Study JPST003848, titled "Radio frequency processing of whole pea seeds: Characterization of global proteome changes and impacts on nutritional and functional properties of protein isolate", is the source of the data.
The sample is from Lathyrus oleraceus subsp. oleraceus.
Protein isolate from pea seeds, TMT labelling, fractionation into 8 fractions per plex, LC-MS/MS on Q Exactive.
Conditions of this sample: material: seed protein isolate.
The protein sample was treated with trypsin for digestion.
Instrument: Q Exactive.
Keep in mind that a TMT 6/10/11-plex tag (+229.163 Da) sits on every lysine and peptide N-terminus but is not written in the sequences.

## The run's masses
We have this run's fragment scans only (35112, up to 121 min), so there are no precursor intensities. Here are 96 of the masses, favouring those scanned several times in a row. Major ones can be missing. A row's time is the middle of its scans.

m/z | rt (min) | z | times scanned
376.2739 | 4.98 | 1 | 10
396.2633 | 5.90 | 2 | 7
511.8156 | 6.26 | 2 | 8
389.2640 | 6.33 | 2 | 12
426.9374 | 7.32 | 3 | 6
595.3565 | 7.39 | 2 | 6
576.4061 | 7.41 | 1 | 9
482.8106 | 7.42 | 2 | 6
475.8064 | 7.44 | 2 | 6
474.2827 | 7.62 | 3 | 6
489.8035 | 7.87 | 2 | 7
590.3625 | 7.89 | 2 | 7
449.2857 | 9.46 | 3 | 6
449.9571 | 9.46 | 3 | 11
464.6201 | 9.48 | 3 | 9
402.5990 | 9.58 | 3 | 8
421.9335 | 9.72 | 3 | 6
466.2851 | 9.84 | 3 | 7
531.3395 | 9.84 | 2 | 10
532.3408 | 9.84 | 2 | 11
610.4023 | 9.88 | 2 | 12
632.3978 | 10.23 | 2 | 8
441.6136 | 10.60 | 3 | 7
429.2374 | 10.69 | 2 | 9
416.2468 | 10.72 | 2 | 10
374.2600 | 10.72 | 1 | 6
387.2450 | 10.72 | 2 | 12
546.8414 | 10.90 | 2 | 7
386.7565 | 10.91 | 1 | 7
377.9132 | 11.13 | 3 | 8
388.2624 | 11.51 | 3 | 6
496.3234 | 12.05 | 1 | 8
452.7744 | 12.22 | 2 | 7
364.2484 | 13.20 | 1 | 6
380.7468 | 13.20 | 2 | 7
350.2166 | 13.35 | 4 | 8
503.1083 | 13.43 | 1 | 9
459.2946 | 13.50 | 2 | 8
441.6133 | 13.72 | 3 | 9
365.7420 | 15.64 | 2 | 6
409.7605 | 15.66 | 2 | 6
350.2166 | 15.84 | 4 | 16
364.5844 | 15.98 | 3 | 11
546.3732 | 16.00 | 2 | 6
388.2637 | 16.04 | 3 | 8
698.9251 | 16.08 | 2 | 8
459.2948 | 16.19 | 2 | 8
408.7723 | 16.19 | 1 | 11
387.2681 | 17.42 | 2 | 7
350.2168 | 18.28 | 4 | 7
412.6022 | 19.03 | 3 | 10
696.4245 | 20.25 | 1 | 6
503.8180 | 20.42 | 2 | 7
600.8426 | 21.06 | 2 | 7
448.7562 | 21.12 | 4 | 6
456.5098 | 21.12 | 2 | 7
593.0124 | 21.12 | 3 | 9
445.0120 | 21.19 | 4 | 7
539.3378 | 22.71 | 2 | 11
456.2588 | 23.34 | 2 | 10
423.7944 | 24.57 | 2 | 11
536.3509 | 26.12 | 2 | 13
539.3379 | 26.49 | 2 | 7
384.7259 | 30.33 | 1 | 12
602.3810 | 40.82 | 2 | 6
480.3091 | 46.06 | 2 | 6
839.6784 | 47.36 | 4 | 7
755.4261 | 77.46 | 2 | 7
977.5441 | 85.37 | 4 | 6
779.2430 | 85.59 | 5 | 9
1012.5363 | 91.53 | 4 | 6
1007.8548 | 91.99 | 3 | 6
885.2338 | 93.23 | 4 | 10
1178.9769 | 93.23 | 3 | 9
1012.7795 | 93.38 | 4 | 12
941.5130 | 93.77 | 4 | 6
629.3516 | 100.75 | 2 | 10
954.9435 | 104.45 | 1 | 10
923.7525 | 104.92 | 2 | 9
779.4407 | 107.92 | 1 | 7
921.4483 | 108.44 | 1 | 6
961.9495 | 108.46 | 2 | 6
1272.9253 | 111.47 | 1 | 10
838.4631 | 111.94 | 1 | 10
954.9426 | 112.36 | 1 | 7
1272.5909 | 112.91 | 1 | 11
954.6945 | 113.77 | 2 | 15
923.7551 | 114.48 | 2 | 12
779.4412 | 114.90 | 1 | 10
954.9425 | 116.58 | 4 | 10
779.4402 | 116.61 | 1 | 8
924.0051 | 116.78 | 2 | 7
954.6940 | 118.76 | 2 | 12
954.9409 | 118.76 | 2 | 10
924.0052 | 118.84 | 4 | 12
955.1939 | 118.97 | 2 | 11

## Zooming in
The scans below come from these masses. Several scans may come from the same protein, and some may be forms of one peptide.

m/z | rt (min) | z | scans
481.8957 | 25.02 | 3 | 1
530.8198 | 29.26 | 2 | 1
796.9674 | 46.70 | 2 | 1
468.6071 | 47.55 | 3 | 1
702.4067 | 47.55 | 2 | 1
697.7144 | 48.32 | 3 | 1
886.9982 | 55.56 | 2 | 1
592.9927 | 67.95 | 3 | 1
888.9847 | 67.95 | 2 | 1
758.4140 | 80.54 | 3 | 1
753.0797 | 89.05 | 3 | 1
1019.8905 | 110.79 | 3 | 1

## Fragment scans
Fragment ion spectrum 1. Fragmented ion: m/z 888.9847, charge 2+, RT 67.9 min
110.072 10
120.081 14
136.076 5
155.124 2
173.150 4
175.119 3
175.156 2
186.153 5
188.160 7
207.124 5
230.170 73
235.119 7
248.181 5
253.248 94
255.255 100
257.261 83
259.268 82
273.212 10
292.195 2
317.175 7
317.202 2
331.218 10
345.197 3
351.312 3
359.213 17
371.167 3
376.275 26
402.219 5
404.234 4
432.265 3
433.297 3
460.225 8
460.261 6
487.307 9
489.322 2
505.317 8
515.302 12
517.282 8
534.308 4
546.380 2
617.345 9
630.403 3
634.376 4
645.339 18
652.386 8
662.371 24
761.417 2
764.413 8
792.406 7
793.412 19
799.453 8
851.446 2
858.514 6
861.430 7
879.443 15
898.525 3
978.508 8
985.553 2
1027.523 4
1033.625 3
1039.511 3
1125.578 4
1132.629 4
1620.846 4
Annotation: {"y1 +K": 376.275, "y2 +E": 505.317, "y3 +F": 652.386, "y4 +F": 799.453, "y5 +V": 898.525, "y6 +S": 985.553, "y7 +F": 1132.629, "b1 +E": 359.213, "b2 +T": 460.261, "b3 +G": 517.282, "b4 +Q": 645.339, "b5 +F": 792.406, "b6 +S": 879.443, "b7 +V": 978.508, "b8 +F": 1125.578, "y2-H2O": 487.307, "y3-H2O": 634.376, "b6-H2O": 861.430, "a1": 331.218, "a2": 432.265, "a4": 617.345, "a5": 764.413, "a6": 851.446, "imm(F)": 120.081, "cleaved tag": 230.170}
Call: ETGQFSVFFEK (0.99)
From: Vacuolar cation/proton exchanger 3 (KIW84_070589, A0A9D4VGL4)

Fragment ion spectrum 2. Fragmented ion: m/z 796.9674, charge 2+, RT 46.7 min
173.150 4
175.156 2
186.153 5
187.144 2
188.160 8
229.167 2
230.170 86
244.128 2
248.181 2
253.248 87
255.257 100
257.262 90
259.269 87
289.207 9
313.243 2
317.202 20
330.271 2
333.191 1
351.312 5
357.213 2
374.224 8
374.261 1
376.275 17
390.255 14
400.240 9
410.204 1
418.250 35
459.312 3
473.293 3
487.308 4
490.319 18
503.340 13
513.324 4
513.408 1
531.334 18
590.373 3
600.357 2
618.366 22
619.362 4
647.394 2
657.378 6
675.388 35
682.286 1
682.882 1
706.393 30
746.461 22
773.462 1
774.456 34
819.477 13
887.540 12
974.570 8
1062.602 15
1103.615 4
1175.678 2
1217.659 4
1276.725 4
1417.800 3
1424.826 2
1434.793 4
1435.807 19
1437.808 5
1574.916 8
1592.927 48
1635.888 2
Annotation: {"y1 +K": 376.275, "y2 +N": 490.319, "y3 +E": 619.362, "y4 +S": 706.393, "y5 +I": 819.477, "y8 +SGV": 1062.602, "y9 +I": 1175.678, "y10 +T": 1276.725, "b1 +S": 317.202, "b2 +T": 418.250, "b3 +I": 531.334, "b4 +S": 618.366, "b5 +G": 675.388, "b6 +V": 774.456, "b7 +I": 887.540, "b8 +S": 974.570, "b9 +E": 1103.615, "b10 +N": 1217.659, "y2-NH3": 473.293, "b2-H2O": 400.240, "b3-H2O": 513.324, "b4-H2O": 600.357, "b5-H2O": 657.378, "a1": 289.207, "a2": 390.255, "a3": 503.340, "a4": 590.373, "a5": 647.394, "a6": 746.461, "p": 1592.927, "int. SGV": 244.128, "int. ISGV": 357.213, "cleaved tag": 230.170}
Call: STISGVISENK (0.99)
From: Vacuolar cation/proton exchanger 3 (KIW84_070589, A0A9D4VGL4)

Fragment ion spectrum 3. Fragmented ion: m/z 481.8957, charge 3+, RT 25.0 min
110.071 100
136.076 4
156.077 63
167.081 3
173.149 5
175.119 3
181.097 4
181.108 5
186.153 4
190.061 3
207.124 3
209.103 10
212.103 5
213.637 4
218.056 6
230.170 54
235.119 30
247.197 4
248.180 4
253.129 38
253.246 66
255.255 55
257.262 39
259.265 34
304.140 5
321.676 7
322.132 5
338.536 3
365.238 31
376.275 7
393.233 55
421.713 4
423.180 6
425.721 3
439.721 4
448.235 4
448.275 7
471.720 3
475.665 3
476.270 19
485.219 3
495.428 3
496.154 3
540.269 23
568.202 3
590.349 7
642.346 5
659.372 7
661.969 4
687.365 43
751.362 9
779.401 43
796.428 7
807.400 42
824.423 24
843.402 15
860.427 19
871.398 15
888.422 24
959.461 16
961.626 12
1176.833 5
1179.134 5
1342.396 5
Annotation: {"y1 +H": 156.077, "y2 +P": 253.129, "y4 +MT": 485.219, "b1 +Y": 393.233, "b2 +M[Oxidation]": 540.269, "b4 +PN": 751.362, "b5 +H": 888.422, "b6 +A": 959.461, "y2-H2O": 235.119, "b2-CH4SO": 476.270, "b4-CH4SO": 687.365, "b5-CH4SO": 824.423, "b5-NH3": 871.398, "b6-NH3++": 471.720, "a1": 365.238, "a5": 860.427, "imm(H)": 110.071, "imm(Y)": 136.076, "cleaved tag": 230.170}
Call: YM[Oxidation]PNHAMTPH (0.99)
From: Formate dehydrogenase, mitochondrial (KIW84_011478, A0A9D5BF11)

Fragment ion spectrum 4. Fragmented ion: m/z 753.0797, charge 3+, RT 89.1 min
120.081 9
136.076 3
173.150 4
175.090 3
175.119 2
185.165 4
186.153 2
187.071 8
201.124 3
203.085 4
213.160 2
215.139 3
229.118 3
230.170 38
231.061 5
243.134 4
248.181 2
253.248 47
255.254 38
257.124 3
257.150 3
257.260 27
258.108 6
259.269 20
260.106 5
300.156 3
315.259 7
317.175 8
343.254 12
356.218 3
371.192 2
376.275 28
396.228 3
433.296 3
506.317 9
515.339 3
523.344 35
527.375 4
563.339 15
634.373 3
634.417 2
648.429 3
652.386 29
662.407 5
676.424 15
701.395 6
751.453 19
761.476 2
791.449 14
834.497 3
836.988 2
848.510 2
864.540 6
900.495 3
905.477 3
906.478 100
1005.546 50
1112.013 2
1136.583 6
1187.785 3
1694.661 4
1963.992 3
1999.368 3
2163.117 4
Annotation: {"y1 +K": 376.275, "y2 +F": 523.344, "y3 +E": 652.386, "y4 +V": 751.453, "y5 +L": 864.540, "b1 +I": 343.254, "b2 +Y": 506.317, "b3 +G": 563.339, "b4 +L": 676.424, "b5 +D": 791.449, "b6 +D": 906.478, "b7 +V": 1005.546, "b8 +M": 1136.583, "y3-H2O": 634.373, "a1": 315.259, "a4": 648.429, "int. MA-CO": 175.090, "int. LV-CO": 185.165, "int. GE": 187.071, "int. LD-CO": 201.124, "int. MA": 203.085, "int. LV": 213.160, "int. EL-CO": 215.139, "int. LD": 229.118, "int. DD": 231.061, "int. EL": 243.134, "int. AGE": 258.108, "int. MAG": 260.106, "int. GEL": 300.156, "int. AGEL": 371.192, "imm(F)": 120.081, "imm(Y)": 136.076, "cleaved tag": 230.170}
Call: IYGLDDVMAGELVEFK (0.99)
From: ATP synthase subunit alpha, chloroplastic (atpA, P08215)

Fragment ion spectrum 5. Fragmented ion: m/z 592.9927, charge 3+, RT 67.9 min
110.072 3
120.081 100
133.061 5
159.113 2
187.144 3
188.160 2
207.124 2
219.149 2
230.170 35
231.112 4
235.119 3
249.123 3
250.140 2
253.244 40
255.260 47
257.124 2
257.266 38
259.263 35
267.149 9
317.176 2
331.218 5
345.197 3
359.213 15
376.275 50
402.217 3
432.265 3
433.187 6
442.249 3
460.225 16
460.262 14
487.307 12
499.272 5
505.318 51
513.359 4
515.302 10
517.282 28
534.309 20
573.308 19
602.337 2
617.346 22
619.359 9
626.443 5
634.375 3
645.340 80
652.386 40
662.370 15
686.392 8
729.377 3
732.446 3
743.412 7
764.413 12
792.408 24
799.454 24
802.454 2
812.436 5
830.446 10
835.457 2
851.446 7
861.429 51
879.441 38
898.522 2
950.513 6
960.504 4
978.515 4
Same neutral mass as scan 1, at another charge and at about the same time. Shared peaks include that scan's b5, b6, b7, y1, y2, y3, y4 and y5.
Annotation: {"y1 +K": 376.275, "y2 +E": 505.318, "y3 +F": 652.386, "y4 +F": 799.454, "y5 +V": 898.522, "b1 +E": 359.213, "b2 +T": 460.262, "b3 +G": 517.282, "b4 +Q": 645.340, "b5 +F": 792.408, "b6 +S": 879.441, "b7 +V": 978.515, "y2-H2O": 487.307, "y3-H2O": 634.375, "b2-H2O": 442.249, "b3-H2O": 499.272, "b6-H2O": 861.429, "b7-H2O": 960.504, "a1": 331.218, "a2": 432.265, "a4": 617.346, "a5": 764.413, "a6": 851.446, "a7": 950.513, "imm(F)": 120.081, "cleaved tag": 230.170}
Call: ETGQFSVFFEK (0.99)
From: Vacuolar cation/proton exchanger 3 (KIW84_070589, A0A9D4VGL4)

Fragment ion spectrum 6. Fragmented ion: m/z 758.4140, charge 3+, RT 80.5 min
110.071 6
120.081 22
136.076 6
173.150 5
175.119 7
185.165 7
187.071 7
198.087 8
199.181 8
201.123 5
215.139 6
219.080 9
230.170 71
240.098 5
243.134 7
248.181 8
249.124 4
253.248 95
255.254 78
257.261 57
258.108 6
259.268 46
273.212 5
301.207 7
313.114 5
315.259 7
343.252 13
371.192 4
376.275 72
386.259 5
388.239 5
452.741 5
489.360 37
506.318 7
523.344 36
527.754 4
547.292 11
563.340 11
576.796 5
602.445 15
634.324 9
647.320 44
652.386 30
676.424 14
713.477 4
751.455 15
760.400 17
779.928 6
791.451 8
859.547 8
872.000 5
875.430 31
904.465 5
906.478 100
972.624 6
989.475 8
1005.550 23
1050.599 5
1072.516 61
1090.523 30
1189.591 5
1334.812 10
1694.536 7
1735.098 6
Against scan 4, the neutral mass is about 16.00 Da heavier. The peaks in common include that scan's b4, b5, b6, b7, y1, y2, y3 and y4.
Annotation: {"y1 +K": 376.275, "y2 +F": 523.344, "y3 +E": 652.386, "y4 +V": 751.455, "y7 +GEL": 1050.599, "b1 +I": 343.252, "b2 +Y": 506.318, "b3 +G": 563.340, "b4 +L": 676.424, "b5 +D": 791.451, "b6 +D": 906.478, "b7 +V": 1005.550, "a1": 315.259, "int. AGE-H2O": 240.098, "int. AGE": 258.108, "int. AGEL": 371.192, "imm(F)": 120.081, "imm(Y)": 136.076, "cleaved tag": 230.170}
Call: IYGLDDVM[Oxidation]AGELVEFK (0.99)
From: ATP synthase subunit alpha, chloroplastic (atpA, P08215)

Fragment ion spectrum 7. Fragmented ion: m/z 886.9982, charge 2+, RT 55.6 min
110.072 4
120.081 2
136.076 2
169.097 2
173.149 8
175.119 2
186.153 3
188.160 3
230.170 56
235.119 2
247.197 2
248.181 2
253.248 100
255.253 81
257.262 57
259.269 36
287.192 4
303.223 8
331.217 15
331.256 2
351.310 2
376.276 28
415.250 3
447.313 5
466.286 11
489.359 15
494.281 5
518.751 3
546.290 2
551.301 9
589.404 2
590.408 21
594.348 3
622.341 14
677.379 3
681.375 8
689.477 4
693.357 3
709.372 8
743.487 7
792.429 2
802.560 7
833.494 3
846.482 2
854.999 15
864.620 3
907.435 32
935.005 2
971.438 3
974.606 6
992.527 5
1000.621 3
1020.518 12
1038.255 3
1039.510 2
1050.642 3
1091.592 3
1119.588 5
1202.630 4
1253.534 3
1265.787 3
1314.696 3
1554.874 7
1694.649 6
Annotation: {"y1 +K": 376.276, "y2 +L": 489.359, "y3 +T": 590.408, "y4 +V": 689.477, "y5 +L": 802.560, "b1 +T": 331.217, "b2 +Y": 494.281, "b3 +G": 551.301, "b4 +A": 622.341, "b5 +S": 709.372, "b7 +M[Oxidation]D": 971.438, "y7-CH4SO": 1000.621, "b7-CH4SO": 907.435, "b8-CH4SO": 1020.518, "b9-CH4SO": 1119.588, "a1": 303.223, "a2": 466.286, "a4": 594.348, "a5": 681.375, "p-CH4SO++": 854.999, "imm(Y)": 136.076, "cleaved tag": 230.170}
Call: TYGASM[Oxidation]DLVTLK (0.99)
From: Uncharacterized protein (KIW84_021645, A0A9D4Y8S3)

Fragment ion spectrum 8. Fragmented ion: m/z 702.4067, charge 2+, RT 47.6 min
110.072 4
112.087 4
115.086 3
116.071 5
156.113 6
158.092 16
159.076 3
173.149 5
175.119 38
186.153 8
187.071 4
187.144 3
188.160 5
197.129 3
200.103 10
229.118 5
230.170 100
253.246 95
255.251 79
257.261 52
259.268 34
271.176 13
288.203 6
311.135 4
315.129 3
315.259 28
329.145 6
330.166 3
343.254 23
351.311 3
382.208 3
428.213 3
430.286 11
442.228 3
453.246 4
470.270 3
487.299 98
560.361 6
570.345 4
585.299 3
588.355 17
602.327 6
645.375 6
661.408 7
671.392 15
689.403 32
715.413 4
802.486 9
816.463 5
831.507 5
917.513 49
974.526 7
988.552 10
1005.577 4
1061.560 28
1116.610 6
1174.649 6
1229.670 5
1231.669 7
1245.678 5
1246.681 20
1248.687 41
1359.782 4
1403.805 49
Annotation: {"y1 +R": 175.119, "y2 +L": 288.203, "y5 +DAQ": 602.327, "y6 +I": 715.413, "y7 +T": 816.463, "y9 +GT": 974.526, "y10 +S": 1061.560, "b1 +I": 343.254, "b2 +S": 430.286, "b4 +GT": 588.355, "b5 +T": 689.403, "b6 +I": 802.486, "b7 +D": 917.513, "b8 +A": 988.552, "b9 +Q": 1116.610, "y1-NH3": 158.092, "y2-NH3": 271.176, "y4-NH3": 470.270, "y5-NH3": 585.299, "b4-H2O": 570.345, "b5-H2O": 671.392, "a1": 315.259, "a4": 560.361, "a5": 661.408, "p": 1403.805, "int. GT": 159.076, "int. DA": 187.071, "int. AQ": 200.103, "int. ID": 229.118, "int. DAQ": 315.129, "int. TID": 330.166, "int. IDAQ": 428.213, "imm(R-NH3)": 112.087, "cleaved tag": 230.170}
Call: ISGTTIDAQLR (0.99)
From: Formate dehydrogenase, mitochondrial (KIW84_011478, A0A9D5BF11)

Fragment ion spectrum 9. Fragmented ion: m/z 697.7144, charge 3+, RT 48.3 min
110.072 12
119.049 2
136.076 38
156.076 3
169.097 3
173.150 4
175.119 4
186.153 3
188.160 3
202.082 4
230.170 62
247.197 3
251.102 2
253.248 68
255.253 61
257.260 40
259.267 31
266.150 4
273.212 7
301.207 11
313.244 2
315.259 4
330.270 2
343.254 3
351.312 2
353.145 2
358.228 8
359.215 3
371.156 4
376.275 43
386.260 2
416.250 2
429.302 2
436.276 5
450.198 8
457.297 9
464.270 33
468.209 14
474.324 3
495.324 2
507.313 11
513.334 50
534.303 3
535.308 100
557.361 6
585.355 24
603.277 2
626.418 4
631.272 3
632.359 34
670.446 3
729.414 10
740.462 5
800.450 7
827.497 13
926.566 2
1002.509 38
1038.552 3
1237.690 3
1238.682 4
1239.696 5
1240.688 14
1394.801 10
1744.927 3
Annotation: {"y1 +K": 376.275, "y2 +H": 513.334, "y3 +I": 626.418, "y4 +N": 740.462, "y5 +S": 827.497, "y6 +V": 926.566, "b1 +A": 301.207, "b2 +Y": 464.270, "b3 +A": 535.308, "b4 +P": 632.359, "b5 +P": 729.414, "b6 +A": 800.450, "b8 +SD": 1002.509, "y2-H2O": 495.324, "a1": 273.212, "a2": 436.276, "a3": 507.313, "int. AP": 169.097, "int. SN": 202.082, "int. APP": 266.150, "int. PASD": 371.156, "int. PPASD": 468.209, "int. PPASDY": 631.272, "imm(H)": 110.072, "imm(Y)": 136.076, "cleaved tag": 230.170}
Call: AYAPPASDYVSNIHK (0.99)
From: Uncharacterized protein (KIW84_071048, A0A9D4VJ70)

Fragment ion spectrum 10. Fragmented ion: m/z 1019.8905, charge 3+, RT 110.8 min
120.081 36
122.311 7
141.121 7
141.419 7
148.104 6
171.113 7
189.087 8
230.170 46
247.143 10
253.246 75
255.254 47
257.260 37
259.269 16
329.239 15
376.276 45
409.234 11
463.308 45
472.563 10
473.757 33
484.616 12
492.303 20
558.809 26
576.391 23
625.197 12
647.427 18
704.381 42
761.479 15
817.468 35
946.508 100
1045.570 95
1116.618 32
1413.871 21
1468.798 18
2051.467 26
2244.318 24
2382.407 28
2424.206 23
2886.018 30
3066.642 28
Annotation: {"y1 +K": 376.276, "y2 +S": 463.308, "y3 +L": 576.391, "y4 +A": 647.427, "y5 +N": 761.479, "b1 +V": 329.239, "b2 +Y": 492.303, "b4 +PD": 704.381, "b5 +L": 817.468, "b6 +E": 946.508, "b7 +V": 1045.570, "b8 +A": 1116.618, "int. VA": 171.113, "int. FV": 247.143, "imm(F)": 120.081, "cleaved tag": 230.170}
Call: VYPDLEVAFVISEEESLFNALSK (0.99)
From: methionine S-methyltransferase (KIW84_015934, A0A9D5BS32)

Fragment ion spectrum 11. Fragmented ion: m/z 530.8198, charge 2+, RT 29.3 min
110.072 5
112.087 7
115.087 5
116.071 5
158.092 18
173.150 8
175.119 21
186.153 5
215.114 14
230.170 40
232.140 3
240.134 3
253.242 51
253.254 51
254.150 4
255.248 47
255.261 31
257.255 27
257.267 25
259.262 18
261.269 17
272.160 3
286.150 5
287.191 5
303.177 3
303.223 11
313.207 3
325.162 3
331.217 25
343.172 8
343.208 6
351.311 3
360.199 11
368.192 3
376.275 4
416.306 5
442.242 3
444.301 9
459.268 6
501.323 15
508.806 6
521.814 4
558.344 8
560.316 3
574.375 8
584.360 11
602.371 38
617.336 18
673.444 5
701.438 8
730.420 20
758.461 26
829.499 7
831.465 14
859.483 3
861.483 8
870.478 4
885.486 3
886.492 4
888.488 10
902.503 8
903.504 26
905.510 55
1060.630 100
Annotation: {"y1 +R": 175.119, "y2 +G": 232.140, "y3 +A": 303.177, "y4 +G": 360.199, "y5 +V": 459.268, "y6 +T": 560.316, "y7 +G": 617.336, "y8 +I": 730.420, "b1 +T": 331.217, "b2 +I": 444.301, "b3 +G": 501.323, "b4 +T": 602.371, "b5 +V": 701.438, "b6 +G": 758.461, "b7 +A": 829.499, "y1-NH3": 158.092, "y2-NH3": 215.114, "y3-NH3": 286.150, "y4-NH3": 343.172, "y5-NH3": 442.242, "b4-H2O": 584.360, "a1": 303.223, "a2": 416.306, "a4": 574.375, "a5": 673.444, "p-H2O++": 521.814, "p": 1060.630, "int. IGT-H2O": 254.150, "int. IGT": 272.160, "imm(R-NH3)": 112.087, "cleaved tag": 230.170}
Call: TIGTVGAGR (0.99)
From: Formate dehydrogenase, mitochondrial (KIW84_011478, A0A9D5BF11)

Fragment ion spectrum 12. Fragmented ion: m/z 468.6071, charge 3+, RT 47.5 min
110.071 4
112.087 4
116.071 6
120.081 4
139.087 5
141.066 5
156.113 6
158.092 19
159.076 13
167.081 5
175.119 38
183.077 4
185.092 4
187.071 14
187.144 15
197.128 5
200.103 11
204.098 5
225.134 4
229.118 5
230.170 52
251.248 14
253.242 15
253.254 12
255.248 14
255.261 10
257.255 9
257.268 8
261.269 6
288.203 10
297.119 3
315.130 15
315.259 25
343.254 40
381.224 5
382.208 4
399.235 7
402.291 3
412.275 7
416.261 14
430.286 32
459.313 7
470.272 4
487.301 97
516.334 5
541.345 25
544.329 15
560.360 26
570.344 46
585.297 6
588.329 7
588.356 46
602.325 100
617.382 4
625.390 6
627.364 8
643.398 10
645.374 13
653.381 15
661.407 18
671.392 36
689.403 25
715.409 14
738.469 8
Same neutral mass as scan 8, in a different charge state and at about the same time. Recurring here: scan 8's b1, b2, b4, b5, y1, y2, y5 and y6.
Annotation: {"y1 +R": 175.119, "y2 +L": 288.203, "y3 +Q": 416.261, "y5 +DA": 602.325, "y6 +I": 715.409, "b1 +I": 343.254, "b2 +S": 430.286, "b4 +GT": 588.356, "b5 +T": 689.403, "y1-NH3": 158.092, "y3-NH3": 399.235, "y4-NH3": 470.272, "y5-NH3": 585.297, "b2-H2O": 412.275, "b4-H2O": 570.344, "b5-H2O": 671.392, "a1": 315.259, "a2": 402.291, "a3": 459.313, "a4": 560.360, "a5": 661.407, "int. GT-H2O": 141.066, "int. GT": 159.076, "int. DA": 187.071, "int. AQ": 200.103, "int. ID": 229.118, "int. DAQ": 315.130, "imm(R-NH3)": 112.087, "cleaved tag": 230.170}
Call: ISGTTIDAQLR (0.99)
From: Formate dehydrogenase, mitochondrial (KIW84_011478, A0A9D5BF11)

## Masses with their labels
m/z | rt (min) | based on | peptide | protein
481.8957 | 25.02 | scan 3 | YM[Oxidation]PNHAMTPH | Formate dehydrogenase, mitochondrial (A0A9D5BF11)
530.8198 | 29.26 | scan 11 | TIGTVGAGR | Formate dehydrogenase, mitochondrial (A0A9D5BF11)
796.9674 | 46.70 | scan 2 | STISGVISENK | Vacuolar cation/proton exchanger 3 (A0A9D4VGL4)
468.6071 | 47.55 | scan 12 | ISGTTIDAQLR | Formate dehydrogenase, mitochondrial (A0A9D5BF11)
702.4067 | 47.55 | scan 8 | ISGTTIDAQLR | Formate dehydrogenase, mitochondrial (A0A9D5BF11)
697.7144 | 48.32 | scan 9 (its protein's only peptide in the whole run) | AYAPPASDYVSNIHK | Uncharacterized protein (A0A9D4VJ70) (rests on one peptide)
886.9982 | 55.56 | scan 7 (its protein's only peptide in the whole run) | TYGASM[Oxidation]DLVTLK | Uncharacterized protein (A0A9D4Y8S3) (rests on one peptide)
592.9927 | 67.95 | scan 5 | ETGQFSVFFEK | Vacuolar cation/proton exchanger 3 (A0A9D4VGL4)
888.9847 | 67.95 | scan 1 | ETGQFSVFFEK | Vacuolar cation/proton exchanger 3 (A0A9D4VGL4)
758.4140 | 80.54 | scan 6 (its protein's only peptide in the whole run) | IYGLDDVM[Oxidation]AGELVEFK | atpA (rests on one peptide)
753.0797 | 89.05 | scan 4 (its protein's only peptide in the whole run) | IYGLDDVMAGELVEFK | atpA (rests on one peptide)
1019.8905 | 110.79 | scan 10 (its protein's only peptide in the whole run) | VYPDLEVAFVISEEESLFNALSK | methionine S-methyltransferase (A0A9D5BS32) (rests on one peptide)

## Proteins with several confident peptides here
- Scans 1, 2 and 5: 2 peptides of Vacuolar cation/proton exchanger 3 (KIW84_070589, A0A9D4VGL4). These scans cover residues 65-75 and 90-100 of its 904 residues.
- Scans 3, 8, 11 and 12: 3 peptides of Formate dehydrogenase, mitochondrial (KIW84_011478, A0A9D5BF11). These scans cover residues 191-199 and 321-341 of its 376 residues.